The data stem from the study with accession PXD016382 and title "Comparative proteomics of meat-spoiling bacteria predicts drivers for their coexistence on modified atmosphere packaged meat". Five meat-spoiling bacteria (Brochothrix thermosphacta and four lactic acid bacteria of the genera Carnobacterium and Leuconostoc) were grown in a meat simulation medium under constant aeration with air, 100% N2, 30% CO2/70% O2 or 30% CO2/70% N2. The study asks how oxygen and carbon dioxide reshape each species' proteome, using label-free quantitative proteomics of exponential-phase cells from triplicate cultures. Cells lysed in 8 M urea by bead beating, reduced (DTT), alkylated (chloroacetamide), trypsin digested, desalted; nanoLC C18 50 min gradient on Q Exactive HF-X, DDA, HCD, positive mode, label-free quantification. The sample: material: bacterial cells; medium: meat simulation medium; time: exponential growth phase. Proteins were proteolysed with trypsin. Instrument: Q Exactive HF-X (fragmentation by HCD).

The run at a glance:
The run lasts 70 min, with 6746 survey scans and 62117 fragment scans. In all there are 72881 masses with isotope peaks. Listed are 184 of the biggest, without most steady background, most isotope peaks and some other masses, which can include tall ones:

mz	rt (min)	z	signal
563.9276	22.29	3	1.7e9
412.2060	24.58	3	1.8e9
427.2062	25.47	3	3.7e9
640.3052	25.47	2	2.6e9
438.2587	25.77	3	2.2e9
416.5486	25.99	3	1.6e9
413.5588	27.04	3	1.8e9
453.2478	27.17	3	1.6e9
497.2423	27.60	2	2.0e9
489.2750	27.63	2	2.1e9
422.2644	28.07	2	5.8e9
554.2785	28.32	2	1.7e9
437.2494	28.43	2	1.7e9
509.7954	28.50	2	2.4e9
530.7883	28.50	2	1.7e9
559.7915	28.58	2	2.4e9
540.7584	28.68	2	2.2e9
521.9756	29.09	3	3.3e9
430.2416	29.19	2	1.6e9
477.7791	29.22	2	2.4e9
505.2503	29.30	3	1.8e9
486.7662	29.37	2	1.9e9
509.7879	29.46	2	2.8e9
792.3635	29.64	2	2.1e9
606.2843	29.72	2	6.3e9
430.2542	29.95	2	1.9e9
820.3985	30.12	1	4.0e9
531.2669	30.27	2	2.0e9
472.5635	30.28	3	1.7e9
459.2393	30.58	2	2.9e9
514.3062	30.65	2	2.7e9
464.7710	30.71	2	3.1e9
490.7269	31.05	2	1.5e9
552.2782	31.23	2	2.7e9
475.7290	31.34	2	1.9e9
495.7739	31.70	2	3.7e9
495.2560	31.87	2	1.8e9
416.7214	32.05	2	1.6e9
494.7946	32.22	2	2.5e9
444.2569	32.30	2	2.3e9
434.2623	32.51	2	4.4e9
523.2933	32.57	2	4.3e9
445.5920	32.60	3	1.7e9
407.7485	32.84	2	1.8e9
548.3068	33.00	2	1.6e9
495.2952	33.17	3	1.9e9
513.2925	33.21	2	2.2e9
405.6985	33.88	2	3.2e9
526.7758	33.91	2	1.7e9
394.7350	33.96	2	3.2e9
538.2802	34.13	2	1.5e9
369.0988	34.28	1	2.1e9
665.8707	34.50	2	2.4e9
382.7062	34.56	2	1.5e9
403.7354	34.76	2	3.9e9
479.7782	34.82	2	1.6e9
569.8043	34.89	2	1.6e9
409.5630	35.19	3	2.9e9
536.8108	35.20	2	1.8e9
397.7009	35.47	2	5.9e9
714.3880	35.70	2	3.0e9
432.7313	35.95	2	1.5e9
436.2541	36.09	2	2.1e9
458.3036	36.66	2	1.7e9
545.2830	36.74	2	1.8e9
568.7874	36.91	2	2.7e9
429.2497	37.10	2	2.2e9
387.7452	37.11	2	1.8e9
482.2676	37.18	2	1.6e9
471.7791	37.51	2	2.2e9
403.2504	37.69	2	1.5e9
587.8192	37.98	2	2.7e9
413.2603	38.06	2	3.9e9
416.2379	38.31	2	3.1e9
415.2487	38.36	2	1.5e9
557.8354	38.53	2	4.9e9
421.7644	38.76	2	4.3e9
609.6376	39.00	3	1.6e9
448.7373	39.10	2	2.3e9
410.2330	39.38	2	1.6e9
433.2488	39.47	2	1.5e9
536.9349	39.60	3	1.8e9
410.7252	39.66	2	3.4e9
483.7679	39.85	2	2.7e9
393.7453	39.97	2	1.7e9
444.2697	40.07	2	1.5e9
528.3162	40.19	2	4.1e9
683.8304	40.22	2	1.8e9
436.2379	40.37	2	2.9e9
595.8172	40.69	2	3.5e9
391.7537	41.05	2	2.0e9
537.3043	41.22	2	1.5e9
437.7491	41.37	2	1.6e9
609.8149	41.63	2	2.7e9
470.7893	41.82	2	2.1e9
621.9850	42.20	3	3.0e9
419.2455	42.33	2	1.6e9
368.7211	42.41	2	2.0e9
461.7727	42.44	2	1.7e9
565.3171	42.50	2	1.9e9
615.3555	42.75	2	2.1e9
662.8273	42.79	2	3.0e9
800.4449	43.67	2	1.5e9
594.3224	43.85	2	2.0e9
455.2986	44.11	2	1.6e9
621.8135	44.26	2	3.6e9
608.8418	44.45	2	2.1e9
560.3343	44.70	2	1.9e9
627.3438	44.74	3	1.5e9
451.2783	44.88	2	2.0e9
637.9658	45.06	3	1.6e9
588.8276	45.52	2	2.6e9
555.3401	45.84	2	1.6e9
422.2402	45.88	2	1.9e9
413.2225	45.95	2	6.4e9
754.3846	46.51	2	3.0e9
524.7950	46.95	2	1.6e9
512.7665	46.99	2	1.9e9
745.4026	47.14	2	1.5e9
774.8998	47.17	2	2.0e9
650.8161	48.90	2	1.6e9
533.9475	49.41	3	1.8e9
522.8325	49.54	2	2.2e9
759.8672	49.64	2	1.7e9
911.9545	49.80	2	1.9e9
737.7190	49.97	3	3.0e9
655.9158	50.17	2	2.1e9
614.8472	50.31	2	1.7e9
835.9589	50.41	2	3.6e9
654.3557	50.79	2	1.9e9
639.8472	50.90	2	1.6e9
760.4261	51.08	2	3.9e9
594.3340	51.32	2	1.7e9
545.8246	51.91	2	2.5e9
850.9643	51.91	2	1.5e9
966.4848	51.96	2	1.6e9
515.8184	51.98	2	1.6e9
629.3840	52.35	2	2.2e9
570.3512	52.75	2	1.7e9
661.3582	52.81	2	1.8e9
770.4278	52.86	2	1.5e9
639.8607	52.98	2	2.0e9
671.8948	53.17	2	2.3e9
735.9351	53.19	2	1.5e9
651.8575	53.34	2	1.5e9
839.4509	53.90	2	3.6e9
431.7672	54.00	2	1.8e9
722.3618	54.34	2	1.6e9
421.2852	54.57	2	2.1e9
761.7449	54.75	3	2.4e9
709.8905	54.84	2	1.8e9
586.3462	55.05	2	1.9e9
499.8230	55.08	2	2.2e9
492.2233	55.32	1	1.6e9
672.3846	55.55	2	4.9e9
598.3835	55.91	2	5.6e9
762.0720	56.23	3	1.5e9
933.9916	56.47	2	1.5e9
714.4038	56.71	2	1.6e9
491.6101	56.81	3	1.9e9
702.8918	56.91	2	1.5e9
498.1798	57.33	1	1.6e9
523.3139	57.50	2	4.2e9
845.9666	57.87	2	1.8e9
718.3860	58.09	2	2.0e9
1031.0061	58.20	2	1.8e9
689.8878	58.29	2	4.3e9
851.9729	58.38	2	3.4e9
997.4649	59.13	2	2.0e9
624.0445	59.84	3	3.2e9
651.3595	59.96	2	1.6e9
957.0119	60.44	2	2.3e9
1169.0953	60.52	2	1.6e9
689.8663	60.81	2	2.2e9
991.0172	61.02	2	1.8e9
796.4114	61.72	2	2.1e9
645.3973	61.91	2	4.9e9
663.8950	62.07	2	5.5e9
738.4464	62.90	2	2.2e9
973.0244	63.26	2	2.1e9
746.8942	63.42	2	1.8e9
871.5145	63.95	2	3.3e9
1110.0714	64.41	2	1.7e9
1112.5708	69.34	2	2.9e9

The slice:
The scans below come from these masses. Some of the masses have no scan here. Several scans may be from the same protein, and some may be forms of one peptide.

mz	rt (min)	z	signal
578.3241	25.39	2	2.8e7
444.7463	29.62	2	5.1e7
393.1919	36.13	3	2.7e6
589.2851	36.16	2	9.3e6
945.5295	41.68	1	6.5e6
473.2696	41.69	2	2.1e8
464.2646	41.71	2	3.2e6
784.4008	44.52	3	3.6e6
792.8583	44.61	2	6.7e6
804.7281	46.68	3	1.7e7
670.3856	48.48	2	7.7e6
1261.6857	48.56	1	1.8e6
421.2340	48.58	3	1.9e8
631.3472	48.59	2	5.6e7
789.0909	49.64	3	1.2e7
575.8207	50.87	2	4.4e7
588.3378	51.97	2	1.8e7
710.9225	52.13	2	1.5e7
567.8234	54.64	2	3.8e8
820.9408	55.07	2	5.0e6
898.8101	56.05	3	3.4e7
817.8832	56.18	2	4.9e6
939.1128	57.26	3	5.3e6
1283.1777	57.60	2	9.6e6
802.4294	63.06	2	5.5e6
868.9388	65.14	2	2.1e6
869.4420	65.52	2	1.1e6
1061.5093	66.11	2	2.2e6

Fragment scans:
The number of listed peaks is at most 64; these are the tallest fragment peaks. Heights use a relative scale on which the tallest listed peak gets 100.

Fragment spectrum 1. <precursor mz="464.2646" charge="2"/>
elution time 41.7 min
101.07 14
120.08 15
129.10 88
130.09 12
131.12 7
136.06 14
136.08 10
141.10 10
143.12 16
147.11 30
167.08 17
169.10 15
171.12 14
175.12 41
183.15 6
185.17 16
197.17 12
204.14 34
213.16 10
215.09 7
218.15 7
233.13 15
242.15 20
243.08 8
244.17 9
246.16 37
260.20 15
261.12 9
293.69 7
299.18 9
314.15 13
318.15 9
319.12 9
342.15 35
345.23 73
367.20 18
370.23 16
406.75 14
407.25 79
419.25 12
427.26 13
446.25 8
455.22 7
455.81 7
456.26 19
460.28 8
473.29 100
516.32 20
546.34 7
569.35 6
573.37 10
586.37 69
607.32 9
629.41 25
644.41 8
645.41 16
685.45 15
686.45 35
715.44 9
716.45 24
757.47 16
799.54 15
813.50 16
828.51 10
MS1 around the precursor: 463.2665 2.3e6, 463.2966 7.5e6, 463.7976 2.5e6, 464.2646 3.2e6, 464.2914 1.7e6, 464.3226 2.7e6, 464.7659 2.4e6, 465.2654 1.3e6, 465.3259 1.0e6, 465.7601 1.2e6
Likeliest peptide: [Glu->pyro-Glu]-EMVLQVAR
P(correct): 75%
Close rivals: anything else (25%)
Source protein: Glutamyl aminopeptidase (pepA, A0A5F0MEF5), if the peptide is right
What each peak is:
101.07: Q immonium
175.12: y_1
215.09: a_2
243.08: b_2
246.16: y_2
293.69: y_5++
299.18: int(QVA)
314.15: a_3
342.15: b_3
345.23: y_3
456.26: y_4-NH3
473.29: y_4
569.35: y_5-NH3
586.37: y_5
685.45: y_6

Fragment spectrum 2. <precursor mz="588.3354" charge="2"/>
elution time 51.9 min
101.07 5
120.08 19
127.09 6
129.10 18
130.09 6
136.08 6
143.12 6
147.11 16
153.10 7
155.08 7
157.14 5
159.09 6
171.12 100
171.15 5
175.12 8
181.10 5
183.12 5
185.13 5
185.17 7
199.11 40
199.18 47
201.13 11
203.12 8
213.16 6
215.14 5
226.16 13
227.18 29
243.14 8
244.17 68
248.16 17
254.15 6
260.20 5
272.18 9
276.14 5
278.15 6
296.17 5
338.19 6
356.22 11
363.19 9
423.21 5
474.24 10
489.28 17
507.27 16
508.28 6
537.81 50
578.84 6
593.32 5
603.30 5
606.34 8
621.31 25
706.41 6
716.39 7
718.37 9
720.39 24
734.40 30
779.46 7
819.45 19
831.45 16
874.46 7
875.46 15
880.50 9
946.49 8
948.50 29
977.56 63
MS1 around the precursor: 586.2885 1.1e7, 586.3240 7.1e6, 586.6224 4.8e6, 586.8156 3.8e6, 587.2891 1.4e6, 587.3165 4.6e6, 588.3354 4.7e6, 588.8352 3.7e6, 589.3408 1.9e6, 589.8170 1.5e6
Likeliest peptide: TPPTFQFIPK
P(correct): 99%
Source protein: DUF72 domain-containing protein (CKN69_04605, A0A2R8A3K3)
What each peak is:
101.07: Q immonium
120.08: F immonium
129.10: y_1-H2O
130.09: y_1-NH3
147.11: y_1
171.12: a_2
181.10: b_2-H2O
199.11: b_2
226.16: y_2-H2O
244.17: y_2
276.14: int(FQ)
278.15: b_3-H2O
296.17: b_3
423.21: int(FQF)
474.24: int(PTFQ)
489.28: y_8++
537.81: y_9++
621.31: int(PTFQF)
718.37: int(PPTFQF)
734.40: int(PTFQFI)
779.46: y_6
880.50: y_7
977.56: y_8

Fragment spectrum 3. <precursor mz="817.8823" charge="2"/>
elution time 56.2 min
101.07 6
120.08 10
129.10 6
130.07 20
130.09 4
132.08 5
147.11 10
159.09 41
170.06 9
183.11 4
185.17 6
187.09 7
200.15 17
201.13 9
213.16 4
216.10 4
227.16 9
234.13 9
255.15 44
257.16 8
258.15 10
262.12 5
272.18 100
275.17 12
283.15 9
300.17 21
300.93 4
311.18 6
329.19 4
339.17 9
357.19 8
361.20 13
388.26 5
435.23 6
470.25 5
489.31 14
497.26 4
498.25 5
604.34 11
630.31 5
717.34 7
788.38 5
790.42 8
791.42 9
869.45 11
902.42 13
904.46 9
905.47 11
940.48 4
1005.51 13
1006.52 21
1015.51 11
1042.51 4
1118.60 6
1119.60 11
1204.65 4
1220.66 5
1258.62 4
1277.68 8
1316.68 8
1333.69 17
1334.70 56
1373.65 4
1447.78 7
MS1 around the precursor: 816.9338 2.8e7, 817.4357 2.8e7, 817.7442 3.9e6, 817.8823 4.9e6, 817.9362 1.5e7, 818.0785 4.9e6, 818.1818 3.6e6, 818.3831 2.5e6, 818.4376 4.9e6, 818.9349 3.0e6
Likeliest peptide: NFDGWLNASGPDWR
P(correct): 99%
Source protein: DUF72 domain-containing protein (CKN69_04605, A0A2R8A3K3)
What each peak is:
120.08: F immonium
159.09: W immonium
234.13: a_2
262.12: b_2
361.20: y_2
630.31: y_5
717.34: y_6
788.38: y_7
902.42: y_8
1015.51: y_9
1258.62: y_11
1373.65: y_12
Probably mixed in: WLGGTLTNWDTIQK (2+, m/z 816.93): y_1 147.11, y_2 275.17, b_2 300.17, b_3 357.19, y_3 388.26, y_4 489.31, y_5 604.34, y_6 790.42, y_7 904.46, y_8 1005.51, y_9 1118.60, y_12 1333.69

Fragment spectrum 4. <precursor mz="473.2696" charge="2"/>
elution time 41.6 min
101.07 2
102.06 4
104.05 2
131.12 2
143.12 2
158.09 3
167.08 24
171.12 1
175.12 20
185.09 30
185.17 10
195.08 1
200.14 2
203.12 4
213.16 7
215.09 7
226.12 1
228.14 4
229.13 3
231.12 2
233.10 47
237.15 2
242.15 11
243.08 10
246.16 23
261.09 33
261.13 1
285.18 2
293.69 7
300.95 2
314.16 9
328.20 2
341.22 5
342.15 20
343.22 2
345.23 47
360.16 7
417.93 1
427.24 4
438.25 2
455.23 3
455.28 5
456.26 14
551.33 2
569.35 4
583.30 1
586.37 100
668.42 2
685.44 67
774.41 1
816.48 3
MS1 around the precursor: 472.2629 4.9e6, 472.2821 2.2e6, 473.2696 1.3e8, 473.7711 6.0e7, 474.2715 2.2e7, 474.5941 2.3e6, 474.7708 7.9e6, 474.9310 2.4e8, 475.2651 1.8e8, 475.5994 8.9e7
Likeliest peptide: EMVLQVAR
P(correct): 99%
Source protein: Glutamyl aminopeptidase (pepA, A0A5F0MEF5)
What each peak is:
101.07: Q immonium
102.06: a_1
104.05: M immonium
143.12: int(VA-CO)
158.09: y_1-NH3
171.12: int(VA)
175.12: y_1
185.17: int(VL-CO)
203.12: int(MV-CO)
213.16: int(VL)
229.13: y_2-NH3
231.12: int(MV)
233.10: a_2
237.15: y_4++
242.15: int(LQ)
243.08: b_2-H2O
246.16: y_2
261.09: b_2
285.18: y_5-NH3++
293.69: y_5++
328.20: y_3-NH3
341.22: int(VLQ)
342.15: b_3-H2O
343.22: y_6++
345.23: y_3
360.16: b_3
455.28: y_4-H2O
456.26: y_4-NH3
569.35: y_5-NH3
583.30: b_5-H2O
586.37: y_5
668.42: y_6-NH3
685.44: y_6
816.48: y_7

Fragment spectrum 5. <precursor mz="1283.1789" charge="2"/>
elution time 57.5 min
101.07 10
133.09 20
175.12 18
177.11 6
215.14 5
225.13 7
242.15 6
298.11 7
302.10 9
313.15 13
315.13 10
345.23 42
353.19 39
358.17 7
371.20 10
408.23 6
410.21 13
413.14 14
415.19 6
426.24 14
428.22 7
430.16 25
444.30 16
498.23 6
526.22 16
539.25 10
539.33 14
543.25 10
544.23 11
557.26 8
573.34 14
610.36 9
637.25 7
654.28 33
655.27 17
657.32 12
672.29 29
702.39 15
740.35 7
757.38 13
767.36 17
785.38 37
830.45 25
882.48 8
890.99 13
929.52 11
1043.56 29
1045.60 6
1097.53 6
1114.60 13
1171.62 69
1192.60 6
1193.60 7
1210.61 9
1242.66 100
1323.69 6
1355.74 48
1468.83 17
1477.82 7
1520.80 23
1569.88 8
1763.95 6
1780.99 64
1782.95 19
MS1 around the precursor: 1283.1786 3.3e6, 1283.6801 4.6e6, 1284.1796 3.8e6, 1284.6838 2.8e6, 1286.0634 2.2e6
Likeliest peptide: ELQGEDLPNTLIAGANVQEEVGLR
P(correct): 99%
Source protein: Glutamyl aminopeptidase (pepA, A0A5F0MEF5)
What each peak is:
101.07: Q immonium
175.12: y_1
215.14: a_2
225.13: b_2-H2O
242.15: int(LQ)
302.10: int(GED)
313.15: int(PNT)
315.13: int(QGE)
345.23: y_3
353.19: b_3-H2O
358.17: int(EDL)
371.20: b_3
410.21: b_4-H2O
415.19: int(GEDL)
426.24: int(LPNT)
428.22: b_4
430.16: int(QGED)
444.30: y_4
539.25: b_5-H2O
557.26: b_5
573.34: y_5
610.36: int(PNTLIA)
654.28: b_6-H2O
655.27: b_6-NH3
672.29: b_6
702.39: y_6
757.38: a_7
767.36: b_7-H2O
785.38: b_7
830.45: y_7
882.48: y_17-NH3++
890.99: y_17++
929.52: y_8
1043.56: y_9
1097.53: b_10
1114.60: y_10
1171.62: y_11
1192.60: b_11-H2O
1193.60: b_11-H2O 13C
1210.61: b_11
1242.66: y_12
1323.69: b_12
1355.74: y_13
1468.83: y_14
1569.88: y_15
1763.95: y_17-NH3
1780.99: y_17

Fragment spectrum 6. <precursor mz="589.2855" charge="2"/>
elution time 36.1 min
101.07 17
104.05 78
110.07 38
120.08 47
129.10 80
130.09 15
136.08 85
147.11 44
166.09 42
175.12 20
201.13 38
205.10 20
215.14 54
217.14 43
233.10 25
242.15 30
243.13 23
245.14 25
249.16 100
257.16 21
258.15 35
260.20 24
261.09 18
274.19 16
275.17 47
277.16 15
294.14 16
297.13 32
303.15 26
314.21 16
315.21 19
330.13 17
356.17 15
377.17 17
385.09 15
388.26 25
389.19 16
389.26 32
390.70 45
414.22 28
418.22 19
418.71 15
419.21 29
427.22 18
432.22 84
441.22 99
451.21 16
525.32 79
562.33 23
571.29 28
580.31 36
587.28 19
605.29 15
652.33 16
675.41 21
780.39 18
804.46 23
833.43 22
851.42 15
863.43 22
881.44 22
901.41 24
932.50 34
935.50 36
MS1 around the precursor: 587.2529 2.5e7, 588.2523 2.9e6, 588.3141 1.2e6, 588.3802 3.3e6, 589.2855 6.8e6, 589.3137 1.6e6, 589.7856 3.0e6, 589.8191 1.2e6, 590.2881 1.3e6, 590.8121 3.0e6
Likeliest peptide: YIHTHQTMF
P(correct): 98%
Source protein: Glutamyl aminopeptidase (pepA, A0A5F0MEF5)
What each peak is:
101.07: Q immonium
104.05: M immonium
110.07: H immonium
120.08: F immonium
136.08: Y immonium
166.09: y_1
249.16: a_2
277.16: b_2
297.13: y_2
390.70: b_6++
414.22: b_3
432.22: b_7-H2O++
441.22: b_7++
451.21: y_7++
652.33: b_5
780.39: b_6
863.43: b_7-H2O
881.44: b_7
901.41: y_7

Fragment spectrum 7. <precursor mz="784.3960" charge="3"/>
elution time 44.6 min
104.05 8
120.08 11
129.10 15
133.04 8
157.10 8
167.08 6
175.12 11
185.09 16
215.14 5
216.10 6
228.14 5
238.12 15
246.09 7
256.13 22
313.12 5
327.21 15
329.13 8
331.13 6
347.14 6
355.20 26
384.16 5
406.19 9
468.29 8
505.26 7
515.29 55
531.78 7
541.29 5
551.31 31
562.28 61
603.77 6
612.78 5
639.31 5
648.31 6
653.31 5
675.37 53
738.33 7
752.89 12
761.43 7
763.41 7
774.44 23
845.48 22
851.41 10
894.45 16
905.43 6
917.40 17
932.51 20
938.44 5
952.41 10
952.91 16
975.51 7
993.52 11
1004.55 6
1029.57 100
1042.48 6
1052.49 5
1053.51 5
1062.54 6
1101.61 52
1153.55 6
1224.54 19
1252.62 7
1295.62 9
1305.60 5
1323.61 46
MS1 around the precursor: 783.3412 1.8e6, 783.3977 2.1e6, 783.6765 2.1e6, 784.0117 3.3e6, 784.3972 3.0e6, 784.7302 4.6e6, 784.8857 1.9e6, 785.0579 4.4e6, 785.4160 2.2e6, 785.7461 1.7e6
Likeliest peptide: GGTDAGAAHISNNGVPSAVIGVC[Carbamidomethyl]AR
P(correct): 90%
Source protein: Glutamyl aminopeptidase (pepA, A0A5F0MEF5)
What each peak is:
129.10: int(GV-CO)
133.04: C(cam) immonium
157.10: int(GV)
167.08: int(PS-H2O)
175.12: y_1
185.09: int(PS)
216.10: b_3
238.12: int(PSA-H2O)
256.13: int(PSA)
313.12: b_4-H2O
331.13: b_4
355.20: int(VPSA)
384.16: b_5-H2O
406.19: y_3
468.29: int(PSAVI)
505.26: y_4
515.29: y_10++
562.28: y_5
603.77: b_14-NH3++
653.31: b_15-NH3++
675.37: y_6
738.33: b_9
774.44: y_7
845.48: y_8
851.41: b_10
932.51: y_9
938.44: b_11
975.51: y_20++
1029.57: y_10
1052.49: b_12
1053.51: b_12 13C
1305.60: b_15-NH3

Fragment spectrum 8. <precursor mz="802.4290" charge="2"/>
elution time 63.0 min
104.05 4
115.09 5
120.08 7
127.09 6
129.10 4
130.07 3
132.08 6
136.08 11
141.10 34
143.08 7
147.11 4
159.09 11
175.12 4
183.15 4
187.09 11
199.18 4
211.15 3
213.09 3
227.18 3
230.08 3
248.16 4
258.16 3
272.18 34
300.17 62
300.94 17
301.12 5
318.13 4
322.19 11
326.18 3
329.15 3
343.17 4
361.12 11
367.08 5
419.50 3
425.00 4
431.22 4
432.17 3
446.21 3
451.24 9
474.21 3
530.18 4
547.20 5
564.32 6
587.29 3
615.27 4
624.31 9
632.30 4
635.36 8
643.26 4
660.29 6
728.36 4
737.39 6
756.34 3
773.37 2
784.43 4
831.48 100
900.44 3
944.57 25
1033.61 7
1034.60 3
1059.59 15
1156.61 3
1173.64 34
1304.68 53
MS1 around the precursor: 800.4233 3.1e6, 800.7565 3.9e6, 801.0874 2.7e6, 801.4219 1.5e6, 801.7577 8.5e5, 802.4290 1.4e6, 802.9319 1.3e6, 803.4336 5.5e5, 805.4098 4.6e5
Likeliest peptide: IWMNDLPVAIEFR
P(correct): 99%
Source protein: DUF72 domain-containing protein (CKN69_04605, A0A2R8A3K3)
What each peak is:
104.05: M immonium
120.08: F immonium
159.09: W immonium
175.12: y_1
183.15: int(LP-CO)
211.15: int(LP)
230.08: int(ND)
272.18: a_2
300.17: b_2
318.13: int(WM)
322.19: y_2
326.18: int(DLP)
343.17: int(NDL)
361.12: int(MND)
431.22: b_3
432.17: int(WMN)
451.24: y_3
474.21: int(MNDL)
547.20: int(WMND)
564.32: y_4
632.30: a_5
635.36: y_5
643.26: b_5-NH3
660.29: b_5
773.37: b_6
831.48: y_7
944.57: y_8
1059.59: y_9
1156.61: y_10-NH3
1173.64: y_10
1304.68: y_11

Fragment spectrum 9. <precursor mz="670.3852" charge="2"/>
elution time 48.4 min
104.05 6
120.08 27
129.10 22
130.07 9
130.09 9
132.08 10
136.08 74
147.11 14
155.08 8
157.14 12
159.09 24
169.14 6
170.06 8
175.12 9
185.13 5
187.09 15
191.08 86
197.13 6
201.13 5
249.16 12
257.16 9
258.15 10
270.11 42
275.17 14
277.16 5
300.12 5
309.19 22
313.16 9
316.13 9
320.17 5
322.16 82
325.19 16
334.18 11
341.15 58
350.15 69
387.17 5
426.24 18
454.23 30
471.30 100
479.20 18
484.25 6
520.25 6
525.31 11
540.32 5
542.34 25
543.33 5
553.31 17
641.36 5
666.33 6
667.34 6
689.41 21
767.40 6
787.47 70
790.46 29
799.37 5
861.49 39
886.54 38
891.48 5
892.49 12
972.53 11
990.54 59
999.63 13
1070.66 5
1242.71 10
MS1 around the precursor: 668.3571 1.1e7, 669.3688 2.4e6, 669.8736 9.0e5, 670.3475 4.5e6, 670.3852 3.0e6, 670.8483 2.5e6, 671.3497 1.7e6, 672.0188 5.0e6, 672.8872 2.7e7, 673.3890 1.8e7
Likeliest peptide: PGDAIVPLTETVK
P(correct): 99%
Source protein: Glutamyl aminopeptidase (pepA, A0A5F0MEF5)
What each peak is:
129.10: y_1-H2O
130.09: y_1-NH3
147.11: y_1
155.08: b_2
270.11: b_3
313.16: a_4
341.15: b_4
426.24: a_5
454.23: b_5
525.31: a_6
553.31: b_6
641.36: int(PLTETV)
787.47: y_7
886.54: y_8
999.63: y_9
1070.66: y_10
1242.71: y_12

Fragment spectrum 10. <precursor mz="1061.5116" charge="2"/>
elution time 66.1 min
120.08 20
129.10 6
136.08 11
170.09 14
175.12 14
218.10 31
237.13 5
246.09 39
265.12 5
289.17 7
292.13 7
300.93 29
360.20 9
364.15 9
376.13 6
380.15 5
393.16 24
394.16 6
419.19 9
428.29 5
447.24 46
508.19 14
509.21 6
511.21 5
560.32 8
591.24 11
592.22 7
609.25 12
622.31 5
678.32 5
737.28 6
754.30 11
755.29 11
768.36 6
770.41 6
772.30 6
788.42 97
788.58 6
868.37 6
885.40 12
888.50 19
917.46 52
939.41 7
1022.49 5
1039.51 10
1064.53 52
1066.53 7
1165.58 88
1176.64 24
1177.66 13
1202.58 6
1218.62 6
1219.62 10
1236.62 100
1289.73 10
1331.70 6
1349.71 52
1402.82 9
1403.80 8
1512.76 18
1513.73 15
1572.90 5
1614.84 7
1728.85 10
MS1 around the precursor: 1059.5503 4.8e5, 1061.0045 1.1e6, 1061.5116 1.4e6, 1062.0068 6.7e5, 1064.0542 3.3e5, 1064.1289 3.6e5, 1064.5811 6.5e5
Likeliest peptide: NMFDTYLATFEPMISANR as its M+1 isotope
P(correct): 99%
Source protein: DUF72 domain-containing protein (CKN69_04605, A0A2R8A3K3)
What each peak is:
120.08: F immonium
136.08: Y immonium
175.12: y_1
218.10: a_2
237.13: int(TY-CO)
246.09: b_2
265.12: int(TY)
289.17: y_2
360.20: y_3
364.15: int(FDT)
393.16: b_3
447.24: y_4
508.19: b_4
560.32: y_5
591.24: b_5-H2O
754.30: b_6-H2O
770.41: y_7-H2O
772.30: b_6
788.42: y_7
868.37: b_7-NH3
885.40: b_7
917.46: y_8
1064.53: y_9
1165.58: y_10
1236.62: y_11
1331.70: y_12-H2O
1349.71: y_12
1512.76: y_13
1728.85: y_15

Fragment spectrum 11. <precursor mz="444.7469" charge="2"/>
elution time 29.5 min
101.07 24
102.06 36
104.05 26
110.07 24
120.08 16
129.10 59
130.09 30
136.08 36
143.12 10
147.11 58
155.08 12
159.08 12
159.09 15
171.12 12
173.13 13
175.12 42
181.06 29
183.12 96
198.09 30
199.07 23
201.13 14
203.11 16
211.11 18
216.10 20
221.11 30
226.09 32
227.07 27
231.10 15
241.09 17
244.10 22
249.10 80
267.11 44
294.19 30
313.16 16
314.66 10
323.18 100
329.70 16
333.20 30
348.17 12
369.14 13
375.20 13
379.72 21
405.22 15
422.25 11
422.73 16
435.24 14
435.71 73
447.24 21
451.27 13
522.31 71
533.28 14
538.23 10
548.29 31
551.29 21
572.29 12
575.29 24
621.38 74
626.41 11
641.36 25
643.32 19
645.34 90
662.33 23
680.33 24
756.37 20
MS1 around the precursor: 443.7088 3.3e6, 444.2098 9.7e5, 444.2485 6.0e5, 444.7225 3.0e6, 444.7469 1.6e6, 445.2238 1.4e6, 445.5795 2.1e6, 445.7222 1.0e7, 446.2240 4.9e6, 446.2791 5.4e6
Likeliest peptide: EHVAYLR as its M+1 isotope
P(correct): 99%
Source protein: DUF72 domain-containing protein (CKN69_04605, A0A2R8A3K3)
What each peak is:
102.06: a_1
110.07: H immonium
136.08: Y immonium
175.12: y_1
249.10: b_2-H2O
267.11: b_2
348.17: b_3-H2O
379.72: y_6++
435.24: p-H2O++
451.27: y_3
522.31: y_4
621.38: y_5

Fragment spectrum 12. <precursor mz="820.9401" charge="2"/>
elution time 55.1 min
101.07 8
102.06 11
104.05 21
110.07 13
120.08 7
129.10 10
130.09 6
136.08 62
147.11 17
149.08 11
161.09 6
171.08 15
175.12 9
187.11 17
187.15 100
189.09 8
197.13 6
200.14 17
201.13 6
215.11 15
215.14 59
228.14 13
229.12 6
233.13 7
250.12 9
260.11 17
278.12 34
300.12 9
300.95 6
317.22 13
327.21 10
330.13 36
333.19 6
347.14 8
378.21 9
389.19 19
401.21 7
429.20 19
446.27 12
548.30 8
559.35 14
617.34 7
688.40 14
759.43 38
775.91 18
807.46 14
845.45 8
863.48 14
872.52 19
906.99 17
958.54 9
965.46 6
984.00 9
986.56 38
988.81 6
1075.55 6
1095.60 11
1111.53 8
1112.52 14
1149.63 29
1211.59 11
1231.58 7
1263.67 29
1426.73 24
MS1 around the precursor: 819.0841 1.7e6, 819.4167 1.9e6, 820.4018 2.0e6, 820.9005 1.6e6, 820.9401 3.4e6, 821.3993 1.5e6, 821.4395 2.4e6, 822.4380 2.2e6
Likeliest peptide: TLYNYNLAELEGIK
P(correct): 99%
Source protein: DUF72 domain-containing protein (CKN69_04605, A0A2R8A3K3)
What each peak is:
102.06: E immonium
129.10: y_1-H2O
130.09: y_1-NH3
136.08: Y immonium
147.11: y_1
187.15: a_2
197.13: b_2-H2O
200.14: int(NL-CO)
215.14: b_2
228.14: int(NL)
250.12: int(YN-CO)
278.12: int(YN)
317.22: y_3
378.21: b_3
446.27: y_4
559.35: y_5
688.40: y_6
759.43: y_7
872.52: y_8
986.56: y_9
1149.63: y_10
1263.67: y_11
1426.73: y_12
Probably mixed in: DVDVVFDTMGGDIQK (2+, m/z 819.90): b_2 215.11, b_3 330.13, b_4 429.20, y_6 617.34, y_10 1111.53

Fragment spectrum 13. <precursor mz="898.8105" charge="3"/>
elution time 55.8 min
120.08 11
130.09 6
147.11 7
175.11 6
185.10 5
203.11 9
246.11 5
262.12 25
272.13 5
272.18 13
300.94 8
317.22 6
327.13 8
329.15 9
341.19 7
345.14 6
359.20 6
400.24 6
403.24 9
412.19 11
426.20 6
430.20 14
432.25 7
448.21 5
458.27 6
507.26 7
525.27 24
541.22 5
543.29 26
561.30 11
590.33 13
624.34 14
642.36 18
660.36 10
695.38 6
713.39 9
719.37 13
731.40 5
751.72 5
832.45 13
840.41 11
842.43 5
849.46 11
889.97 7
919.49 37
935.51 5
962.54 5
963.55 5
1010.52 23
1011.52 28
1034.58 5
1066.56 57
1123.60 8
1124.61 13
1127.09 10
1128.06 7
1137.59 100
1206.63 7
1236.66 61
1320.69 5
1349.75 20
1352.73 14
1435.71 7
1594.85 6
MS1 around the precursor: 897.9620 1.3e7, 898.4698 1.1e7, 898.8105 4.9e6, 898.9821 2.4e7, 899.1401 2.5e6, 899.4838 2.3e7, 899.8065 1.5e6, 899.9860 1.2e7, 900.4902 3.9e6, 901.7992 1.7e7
Likeliest peptide: none found

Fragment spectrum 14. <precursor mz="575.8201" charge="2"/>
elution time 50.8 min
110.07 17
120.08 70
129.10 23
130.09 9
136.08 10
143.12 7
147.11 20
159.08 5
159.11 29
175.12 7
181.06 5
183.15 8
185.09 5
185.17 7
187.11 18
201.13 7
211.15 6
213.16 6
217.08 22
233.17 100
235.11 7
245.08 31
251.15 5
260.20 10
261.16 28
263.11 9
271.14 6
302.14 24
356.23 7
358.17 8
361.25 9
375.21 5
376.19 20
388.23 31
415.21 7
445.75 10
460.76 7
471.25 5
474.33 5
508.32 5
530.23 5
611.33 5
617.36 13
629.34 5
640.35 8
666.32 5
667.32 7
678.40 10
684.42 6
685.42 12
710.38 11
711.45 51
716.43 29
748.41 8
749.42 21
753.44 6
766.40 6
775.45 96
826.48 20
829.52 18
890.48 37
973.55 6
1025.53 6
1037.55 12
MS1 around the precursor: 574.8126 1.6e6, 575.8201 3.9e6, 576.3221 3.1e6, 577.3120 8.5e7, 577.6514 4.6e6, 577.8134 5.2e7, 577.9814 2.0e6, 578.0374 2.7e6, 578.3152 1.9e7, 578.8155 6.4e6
Likeliest peptide: IFDPGM[Oxidation]ITLK
P(correct): 99%
Source protein: Glutamyl aminopeptidase (pepA, A0A5F0MEF5)
What each peak is:
120.08: F immonium
129.10: y_1-H2O
130.09: y_1-NH3
147.11: y_1
233.17: a_2
235.11: int(FD-CO)
260.20: y_2
261.16: b_2
263.11: int(FD)
356.23: y_7-CH4SO++
361.25: y_3
376.19: b_3
388.23: y_7++
415.21: int(PGM[Oxidation]I)
474.33: y_4
629.34: int(PGM[Oxidation]ITL)
678.40: y_6
711.45: y_7-CH4SO
775.45: y_7
826.48: y_8-CH4SO
890.48: y_8
973.55: y_9-CH4SO
1037.55: y_9

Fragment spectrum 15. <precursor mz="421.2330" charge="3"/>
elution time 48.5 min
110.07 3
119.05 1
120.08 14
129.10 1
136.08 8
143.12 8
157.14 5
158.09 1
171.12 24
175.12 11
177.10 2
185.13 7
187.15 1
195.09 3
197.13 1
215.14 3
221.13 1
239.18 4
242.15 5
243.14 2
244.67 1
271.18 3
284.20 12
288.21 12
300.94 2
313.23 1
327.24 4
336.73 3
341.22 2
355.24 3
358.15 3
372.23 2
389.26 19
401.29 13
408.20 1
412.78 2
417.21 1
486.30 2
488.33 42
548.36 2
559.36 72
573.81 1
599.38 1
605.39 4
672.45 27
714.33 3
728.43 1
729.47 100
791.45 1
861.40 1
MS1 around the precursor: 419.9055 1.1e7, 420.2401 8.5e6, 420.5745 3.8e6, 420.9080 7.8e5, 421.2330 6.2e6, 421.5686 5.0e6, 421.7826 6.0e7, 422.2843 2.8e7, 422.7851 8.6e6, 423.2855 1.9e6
Likeliest peptide: YGHLGEGFLLR
P(correct): 99%
Source protein: Glutamyl aminopeptidase (pepA, A0A5F0MEF5)
What each peak is:
110.07: H immonium
120.08: F immonium
136.08: Y immonium
158.09: y_1-NH3
175.12: y_1
271.18: y_2-NH3
288.21: y_2
358.15: b_3
401.29: y_3
548.36: y_4
605.39: y_5
714.33: b_7
791.45: y_7
861.40: b_8
Probably mixed in: IGLAVTLR (2+, m/z 421.78): b_2 171.12, b_3 284.20, b_4 355.24, y_3 389.26, y_4 488.33, y_5 559.36, y_6 672.45, y_7 729.47

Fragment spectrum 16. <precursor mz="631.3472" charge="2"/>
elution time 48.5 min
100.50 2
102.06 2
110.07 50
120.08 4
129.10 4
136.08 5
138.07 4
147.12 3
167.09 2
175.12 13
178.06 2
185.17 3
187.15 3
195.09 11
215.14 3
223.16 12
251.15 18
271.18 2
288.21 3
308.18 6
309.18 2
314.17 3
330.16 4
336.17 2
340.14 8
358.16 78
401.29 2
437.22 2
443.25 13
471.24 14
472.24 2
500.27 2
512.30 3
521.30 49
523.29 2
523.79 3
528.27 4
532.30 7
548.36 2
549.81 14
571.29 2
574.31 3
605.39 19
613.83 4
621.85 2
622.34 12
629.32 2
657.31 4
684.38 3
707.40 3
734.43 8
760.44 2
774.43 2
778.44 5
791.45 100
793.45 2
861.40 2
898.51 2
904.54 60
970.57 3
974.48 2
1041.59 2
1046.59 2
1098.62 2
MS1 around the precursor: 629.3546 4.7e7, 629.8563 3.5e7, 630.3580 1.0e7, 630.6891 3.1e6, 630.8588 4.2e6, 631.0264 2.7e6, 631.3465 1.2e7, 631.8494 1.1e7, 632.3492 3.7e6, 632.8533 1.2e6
The same neutral mass as scan 15, in a different charge state and at about the same time. Recurring here: that scan's b_3, b_8, y_1, y_2, y_3, y_4, y_5 and y_7.
Likeliest peptide: YGHLGEGFLLR
P(correct): 99%
Source protein: Glutamyl aminopeptidase (pepA, A0A5F0MEF5)
What each peak is:
102.06: E immonium
110.07: H immonium
120.08: F immonium
136.08: Y immonium
167.09: int(GH-CO)
175.12: y_1
195.09: int(GH)
223.16: int(HL-CO)
251.15: int(HL)
271.18: y_2-NH3
288.21: y_2
308.18: int(GHL)
330.16: a_3
340.14: b_3-H2O
358.16: b_3
401.29: y_3
437.22: int(HLGE)
443.25: a_4
471.24: b_4
500.27: a_5
512.30: y_9-H2O++
521.30: y_9++
528.27: b_5
548.36: y_4
549.81: y_10++
605.39: y_5
622.34: p-H2O++
629.32: a_6
657.31: b_6
734.43: y_6
774.43: y_7-NH3
791.45: y_7
861.40: b_8
904.54: y_8
974.48: b_9
1041.59: y_9
1098.62: y_10

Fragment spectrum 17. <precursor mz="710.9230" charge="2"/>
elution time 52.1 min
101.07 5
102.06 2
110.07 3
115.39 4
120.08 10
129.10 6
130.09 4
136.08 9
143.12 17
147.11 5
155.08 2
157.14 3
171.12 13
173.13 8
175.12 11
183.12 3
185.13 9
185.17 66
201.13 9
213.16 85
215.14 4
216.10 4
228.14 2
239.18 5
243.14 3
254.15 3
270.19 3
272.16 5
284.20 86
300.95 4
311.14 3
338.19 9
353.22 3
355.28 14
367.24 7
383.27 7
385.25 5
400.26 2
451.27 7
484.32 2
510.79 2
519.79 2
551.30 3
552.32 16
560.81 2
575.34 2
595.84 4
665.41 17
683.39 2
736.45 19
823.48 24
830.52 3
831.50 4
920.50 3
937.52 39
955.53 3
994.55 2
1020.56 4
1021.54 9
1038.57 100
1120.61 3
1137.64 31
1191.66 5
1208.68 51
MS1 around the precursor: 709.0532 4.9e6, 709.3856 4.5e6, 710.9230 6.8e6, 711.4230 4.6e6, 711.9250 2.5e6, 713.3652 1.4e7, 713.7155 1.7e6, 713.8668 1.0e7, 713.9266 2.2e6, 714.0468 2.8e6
Likeliest peptide: VLAVTNSALTLYR
P(correct): 99%
Source protein: DUF72 domain-containing protein (CKN69_04605, A0A2R8A3K3)
What each peak is:
136.08: Y immonium
143.12: int(AV-CO)
157.14: int(LA-CO)
171.12: int(AV)
173.13: int(VT-CO)
175.12: y_1
183.12: int(VT-H2O)
185.13: int(LA)
185.17: a_2
201.13: int(VT)
213.16: b_2
215.14: int(LT)
216.10: int(TN)
254.15: int(AVT-H2O)
272.16: int(AVT)
284.20: b_3
338.19: y_2
355.28: a_4
383.27: b_4
385.25: int(LAVT)
451.27: y_3
484.32: b_5
510.79: y_9-H2O++
519.79: y_9++
552.32: y_4
560.81: y_10-NH3++
595.84: y_11-H2O++
665.41: y_5
736.45: y_6
823.48: y_7
920.50: y_8-NH3
937.52: y_8
1020.56: y_9-H2O
1021.54: y_9-NH3
1038.57: y_9
1120.61: y_10-NH3
1137.64: y_10
1191.66: y_11-NH3
1208.68: y_11

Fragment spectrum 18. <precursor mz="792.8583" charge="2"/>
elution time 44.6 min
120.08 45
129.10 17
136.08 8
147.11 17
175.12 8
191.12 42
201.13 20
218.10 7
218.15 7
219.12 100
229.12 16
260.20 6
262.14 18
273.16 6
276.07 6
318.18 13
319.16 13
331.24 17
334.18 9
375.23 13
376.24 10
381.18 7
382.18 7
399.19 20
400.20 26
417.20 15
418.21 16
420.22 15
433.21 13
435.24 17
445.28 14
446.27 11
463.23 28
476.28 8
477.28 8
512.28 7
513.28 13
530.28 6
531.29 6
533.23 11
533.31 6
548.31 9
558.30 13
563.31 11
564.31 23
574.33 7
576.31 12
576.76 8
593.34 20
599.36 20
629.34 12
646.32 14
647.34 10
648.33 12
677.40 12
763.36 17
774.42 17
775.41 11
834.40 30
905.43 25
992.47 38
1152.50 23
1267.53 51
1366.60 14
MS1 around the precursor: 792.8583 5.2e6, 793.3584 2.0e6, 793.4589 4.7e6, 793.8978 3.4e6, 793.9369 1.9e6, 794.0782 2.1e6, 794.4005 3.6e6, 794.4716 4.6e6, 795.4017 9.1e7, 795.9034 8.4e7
Likeliest peptide: FAVDC[Carbamidomethyl]SAADDLTGDK
P(correct): 99%
Source protein: Glutamyl aminopeptidase (pepA, A0A5F0MEF5)
What each peak is:
120.08: F immonium
129.10: y_1-H2O
147.11: y_1
191.12: a_2
201.13: int(DL-CO)
219.12: b_2
229.12: int(DL)
262.14: y_2
276.07: int(DC[Carbamidomethyl])
318.18: b_3
319.16: y_3
382.18: y_7++
420.22: y_4
433.21: b_4
576.76: y_11++
648.33: y_6
763.36: y_7
834.40: y_8
905.43: y_9
992.47: y_10
1152.50: y_11
1267.53: y_12
1366.60: y_13

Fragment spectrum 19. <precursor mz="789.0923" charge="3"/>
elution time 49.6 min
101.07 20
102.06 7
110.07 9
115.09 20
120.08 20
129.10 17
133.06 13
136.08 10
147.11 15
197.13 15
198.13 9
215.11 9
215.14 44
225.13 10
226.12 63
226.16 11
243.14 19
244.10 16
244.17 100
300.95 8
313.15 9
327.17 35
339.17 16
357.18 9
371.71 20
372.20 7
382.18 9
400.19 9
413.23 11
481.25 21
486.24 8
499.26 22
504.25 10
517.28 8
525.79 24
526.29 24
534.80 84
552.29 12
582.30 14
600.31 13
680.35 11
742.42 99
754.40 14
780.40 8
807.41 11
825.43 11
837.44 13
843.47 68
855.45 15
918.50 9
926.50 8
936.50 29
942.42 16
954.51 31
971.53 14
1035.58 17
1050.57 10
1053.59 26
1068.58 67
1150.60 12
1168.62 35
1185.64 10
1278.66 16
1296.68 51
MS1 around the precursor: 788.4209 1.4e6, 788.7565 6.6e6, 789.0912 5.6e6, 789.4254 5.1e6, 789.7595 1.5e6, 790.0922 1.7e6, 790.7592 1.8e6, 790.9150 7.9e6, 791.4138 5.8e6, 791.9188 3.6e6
Likeliest peptide: ELNFIHTVVDQPQTPTNSVPK as its M+1 isotope
P(correct): 99%
Source protein: DUF72 domain-containing protein (CKN69_04605, A0A2R8A3K3)
What each peak is:
101.07: Q immonium
102.06: a_1
110.07: H immonium
120.08: F immonium
129.10: y_1-H2O
147.11: y_1
197.13: int(VP)
198.13: int(QP-CO)
215.11: int(VD)
215.14: a_2
225.13: b_2-H2O
226.12: int(QP)
226.16: y_2-H2O
243.14: b_2
244.10: int(DQ)
244.17: y_2
313.15: int(PTN)
327.17: int(PQT)
339.17: b_3-H2O
357.18: b_3
371.71: y_7++
400.19: int(PTNS)
413.23: y_8-H2O++
486.24: b_4-H2O
499.26: int(PTNSV)
504.25: b_4
525.79: y_10-H2O++
526.29: y_10-H2O++ 13C
534.80: y_10++
600.31: b_5-NH3
742.42: y_7
754.40: b_6
837.44: b_7-H2O
843.47: y_8
855.45: b_7
936.50: b_8-H2O
954.51: b_8
971.53: y_9
1035.58: b_9-H2O
1050.57: y_10-H2O
1053.59: b_9
1068.58: y_10
1150.60: b_10-H2O
1168.62: b_10
1278.66: b_11-H2O
1296.68: b_11

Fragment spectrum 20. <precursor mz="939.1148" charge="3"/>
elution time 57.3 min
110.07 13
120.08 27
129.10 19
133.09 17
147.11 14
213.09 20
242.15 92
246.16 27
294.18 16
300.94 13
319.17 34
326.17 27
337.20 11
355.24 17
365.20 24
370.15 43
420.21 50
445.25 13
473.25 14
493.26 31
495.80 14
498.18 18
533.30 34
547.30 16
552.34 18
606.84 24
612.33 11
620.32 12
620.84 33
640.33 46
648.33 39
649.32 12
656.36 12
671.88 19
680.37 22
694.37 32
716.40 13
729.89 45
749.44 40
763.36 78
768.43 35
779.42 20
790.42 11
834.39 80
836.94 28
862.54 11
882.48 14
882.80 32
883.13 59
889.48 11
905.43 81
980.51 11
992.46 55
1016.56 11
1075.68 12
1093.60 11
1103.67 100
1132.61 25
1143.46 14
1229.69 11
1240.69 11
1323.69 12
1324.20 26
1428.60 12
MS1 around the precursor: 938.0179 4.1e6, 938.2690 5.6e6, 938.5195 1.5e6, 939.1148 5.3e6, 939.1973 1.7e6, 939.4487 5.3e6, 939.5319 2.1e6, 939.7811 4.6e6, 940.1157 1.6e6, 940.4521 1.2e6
Against scan 18, the neutral mass is about 1230.62 Da heavier. The peaks in common include scan 18's y_1, y_3, y_4, y_6, y_7, y_8, y_9 and y_10.
Likeliest peptide: GAVHQFKPDLFFAVDC[Trioxidation]SAADDLTGDK
P(correct): 90%
Source protein: Glutamyl aminopeptidase (pepA, A0A5F0MEF5)
What each peak is:
110.07: H immonium
120.08: F immonium
129.10: y_1-H2O
147.11: y_1
213.09: int(PD)
319.17: y_3
326.17: int(PDL)
337.20: a_4
365.20: b_4
420.21: y_4
473.25: int(PDLF)
493.26: b_5
533.30: y_5
547.30: b_10++
612.33: a_6
620.32: int(PDLFF)
620.84: b_11++
640.33: b_6
648.33: y_6
694.37: b_12++
729.89: b_13++
763.36: y_7
768.43: b_7
779.42: b_14++
834.39: y_8
836.94: b_15++
905.43: y_9
980.51: b_9
992.46: y_10
1093.60: b_10
1143.46: y_11
1428.60: y_14

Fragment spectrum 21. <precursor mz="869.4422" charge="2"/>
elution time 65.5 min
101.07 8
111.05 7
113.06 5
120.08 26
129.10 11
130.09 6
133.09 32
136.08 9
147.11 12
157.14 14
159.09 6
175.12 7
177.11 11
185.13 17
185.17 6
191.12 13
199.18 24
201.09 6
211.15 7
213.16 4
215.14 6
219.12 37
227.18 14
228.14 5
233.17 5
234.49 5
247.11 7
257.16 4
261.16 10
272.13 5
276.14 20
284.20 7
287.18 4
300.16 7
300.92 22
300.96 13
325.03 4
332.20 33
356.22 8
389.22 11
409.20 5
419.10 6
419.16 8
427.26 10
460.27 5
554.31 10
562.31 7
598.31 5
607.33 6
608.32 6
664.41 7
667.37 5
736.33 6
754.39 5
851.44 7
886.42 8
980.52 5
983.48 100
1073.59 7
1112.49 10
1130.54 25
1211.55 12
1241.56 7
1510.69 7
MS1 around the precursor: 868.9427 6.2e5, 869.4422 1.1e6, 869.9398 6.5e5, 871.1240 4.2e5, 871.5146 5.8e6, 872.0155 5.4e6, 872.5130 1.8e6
Likeliest peptide: AFLFQFPPYFAC[Carbamidomethyl]TK as its M+1 isotope
P(correct): 90%
Source protein: DUF72 domain-containing protein (CKN69_04605, A0A2R8A3K3)
What each peak is:
101.07: Q immonium
120.08: F immonium
129.10: y_1-H2O
130.09: y_1-NH3
136.08: Y immonium
147.11: y_1
191.12: a_2
219.12: b_2
233.17: int(FL-CO)
261.16: int(FL)
276.14: int(FQ)
332.20: b_3
389.22: int(LFQ)
607.33: b_5
754.39: b_6
851.44: b_7
886.42: y_7
983.48: y_8
1130.54: y_9
1241.56: y_10-NH3

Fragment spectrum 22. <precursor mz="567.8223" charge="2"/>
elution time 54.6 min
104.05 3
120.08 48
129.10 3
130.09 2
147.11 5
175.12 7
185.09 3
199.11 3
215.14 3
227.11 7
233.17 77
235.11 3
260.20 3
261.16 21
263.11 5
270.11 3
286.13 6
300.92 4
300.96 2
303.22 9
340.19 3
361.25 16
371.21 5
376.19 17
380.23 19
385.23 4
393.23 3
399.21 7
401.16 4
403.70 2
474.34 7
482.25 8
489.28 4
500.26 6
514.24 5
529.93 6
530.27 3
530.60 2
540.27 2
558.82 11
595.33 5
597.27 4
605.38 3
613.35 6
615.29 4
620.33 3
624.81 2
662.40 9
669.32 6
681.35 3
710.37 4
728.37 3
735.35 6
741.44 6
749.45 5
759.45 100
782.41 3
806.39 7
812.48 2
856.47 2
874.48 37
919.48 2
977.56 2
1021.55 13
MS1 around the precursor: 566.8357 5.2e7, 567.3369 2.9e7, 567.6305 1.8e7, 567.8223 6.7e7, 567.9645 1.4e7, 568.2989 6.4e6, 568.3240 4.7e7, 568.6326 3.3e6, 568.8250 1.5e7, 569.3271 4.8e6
Relative to scan 14, the neutral mass is about 16.00 Da lighter. Recurring here: that scan's b_2, b_3, y_1, y_2, y_3 and y_4. Moved by the same mass, divided by the ion's charge: that scan's y_6 to 662.40, y_7 to 759.45, y_7++ to 380.23, y_8 to 874.48, y_9 to 1021.55.
Likeliest peptide: IFDPGMITLK
P(correct): 99%
Source protein: Glutamyl aminopeptidase (pepA, A0A5F0MEF5)
What each peak is:
104.05: M immonium
120.08: F immonium
129.10: y_1-H2O
130.09: y_1-NH3
147.11: y_1
215.14: int(IT)
233.17: a_2
235.11: int(FD-CO)
260.20: y_2
261.16: b_2
263.11: int(FD)
270.11: int(DPG)
286.13: int(PGM)
361.25: y_3
376.19: b_3
380.23: y_7++
399.21: int(PGMI)
401.16: int(DPGM)
474.34: y_4
500.26: int(PGMIT)
530.27: b_5
558.82: p-H2O++
605.38: y_5
613.35: int(PGMITL)
662.40: y_6
741.44: y_7-H2O
759.45: y_7
856.47: y_8-H2O
874.48: y_8
1021.55: y_9

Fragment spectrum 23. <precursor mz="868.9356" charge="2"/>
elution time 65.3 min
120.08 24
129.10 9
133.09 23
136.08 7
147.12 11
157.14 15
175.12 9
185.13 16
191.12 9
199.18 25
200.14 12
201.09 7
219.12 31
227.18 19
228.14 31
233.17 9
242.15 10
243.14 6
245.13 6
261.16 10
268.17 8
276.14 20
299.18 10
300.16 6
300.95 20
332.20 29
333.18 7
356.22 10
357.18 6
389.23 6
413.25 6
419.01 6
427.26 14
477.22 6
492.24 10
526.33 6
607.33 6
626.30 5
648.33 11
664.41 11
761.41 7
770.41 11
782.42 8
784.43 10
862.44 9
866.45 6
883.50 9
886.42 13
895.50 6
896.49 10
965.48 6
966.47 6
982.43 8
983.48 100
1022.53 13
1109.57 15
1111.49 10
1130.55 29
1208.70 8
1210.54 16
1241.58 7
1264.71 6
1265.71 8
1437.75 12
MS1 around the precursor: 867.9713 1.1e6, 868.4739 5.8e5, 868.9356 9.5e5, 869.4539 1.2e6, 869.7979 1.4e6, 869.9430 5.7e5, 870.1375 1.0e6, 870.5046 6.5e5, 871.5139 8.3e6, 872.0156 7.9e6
Likeliest peptide: AFLFQFPPYFAC[Carbamidomethyl]TK
P(correct): 90%
Source protein: DUF72 domain-containing protein (CKN69_04605, A0A2R8A3K3)
What each peak is:
120.08: F immonium
129.10: y_1-H2O
136.08: Y immonium
147.12: y_1
191.12: a_2
219.12: b_2
332.20: b_3
389.23: int(LFQ)
492.24: y_8++
607.33: b_5
626.30: y_5
886.42: y_7
983.48: y_8
1130.55: y_9
1241.58: y_10-NH3

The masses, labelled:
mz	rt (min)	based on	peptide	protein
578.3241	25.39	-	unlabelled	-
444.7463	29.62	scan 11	EHVAYLR as its M+1 isotope	DUF72 domain-containing protein (A0A2R8A3K3)
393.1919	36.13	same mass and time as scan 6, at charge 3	YIHTHQTMF	pepA
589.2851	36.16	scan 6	YIHTHQTMF	pepA
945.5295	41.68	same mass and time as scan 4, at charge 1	EMVLQVAR	pepA
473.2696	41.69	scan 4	EMVLQVAR	pepA
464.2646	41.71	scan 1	[Glu->pyro-Glu]-EMVLQVAR (uncertain)	pepA, if the peptide is right
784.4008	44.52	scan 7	GGTDAGAAHISNNGVPSAVIGVC[Carbamidomethyl]AR	pepA
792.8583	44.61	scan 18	FAVDC[Carbamidomethyl]SAADDLTGDK	pepA
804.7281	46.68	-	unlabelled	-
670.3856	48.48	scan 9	PGDAIVPLTETVK	pepA
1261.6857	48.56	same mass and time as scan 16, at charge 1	YGHLGEGFLLR	pepA
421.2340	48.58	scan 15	YGHLGEGFLLR	pepA
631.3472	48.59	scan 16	YGHLGEGFLLR	pepA
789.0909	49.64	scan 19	ELNFIHTVVDQPQTPTNSVPK as its M+1 isotope	DUF72 domain-containing protein (A0A2R8A3K3)
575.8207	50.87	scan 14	IFDPGM[Oxidation]ITLK	pepA
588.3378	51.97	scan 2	TPPTFQFIPK	DUF72 domain-containing protein (A0A2R8A3K3)
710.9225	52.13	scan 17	VLAVTNSALTLYR	DUF72 domain-containing protein (A0A2R8A3K3)
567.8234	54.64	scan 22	IFDPGMITLK	pepA
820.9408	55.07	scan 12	TLYNYNLAELEGIK	DUF72 domain-containing protein (A0A2R8A3K3)
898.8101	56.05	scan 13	unlabelled	-
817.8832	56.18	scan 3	NFDGWLNASGPDWR	DUF72 domain-containing protein (A0A2R8A3K3)
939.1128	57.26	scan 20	GAVHQFKPDLFFAVDC[Trioxidation]SAADDLTGDK	pepA
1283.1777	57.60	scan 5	ELQGEDLPNTLIAGANVQEEVGLR	pepA
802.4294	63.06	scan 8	IWMNDLPVAIEFR	DUF72 domain-containing protein (A0A2R8A3K3)
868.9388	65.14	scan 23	AFLFQFPPYFAC[Carbamidomethyl]TK	DUF72 domain-containing protein (A0A2R8A3K3)
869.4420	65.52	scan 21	AFLFQFPPYFAC[Carbamidomethyl]TK as its M+1 isotope	DUF72 domain-containing protein (A0A2R8A3K3)
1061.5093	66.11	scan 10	NMFDTYLATFEPMISANR as its M+1 isotope	DUF72 domain-containing protein (A0A2R8A3K3)

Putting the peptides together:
- Scans 2, 3, 8, 10, 11, 12, 17, 19, 21 and 23: 9 peptides of DUF72 domain-containing protein (CKN69_04605, A0A2R8A3K3). These scans cover residues 55-64, 84-101, 104-124, 128-140, 159-192, 197-210 and 214-227 of its 280 residues.
- Scans 4, 5, 6, 7, 9, 14, 15, 16, 18, 20 and 22: 9 peptides of Glutamyl aminopeptidase (pepA, A0A5F0MEF5). These scans cover residues 157-169, 196-219, 223-248, 251-271, 295-328 and 338-345 of its 359 residues. Scan 1 may belong here too.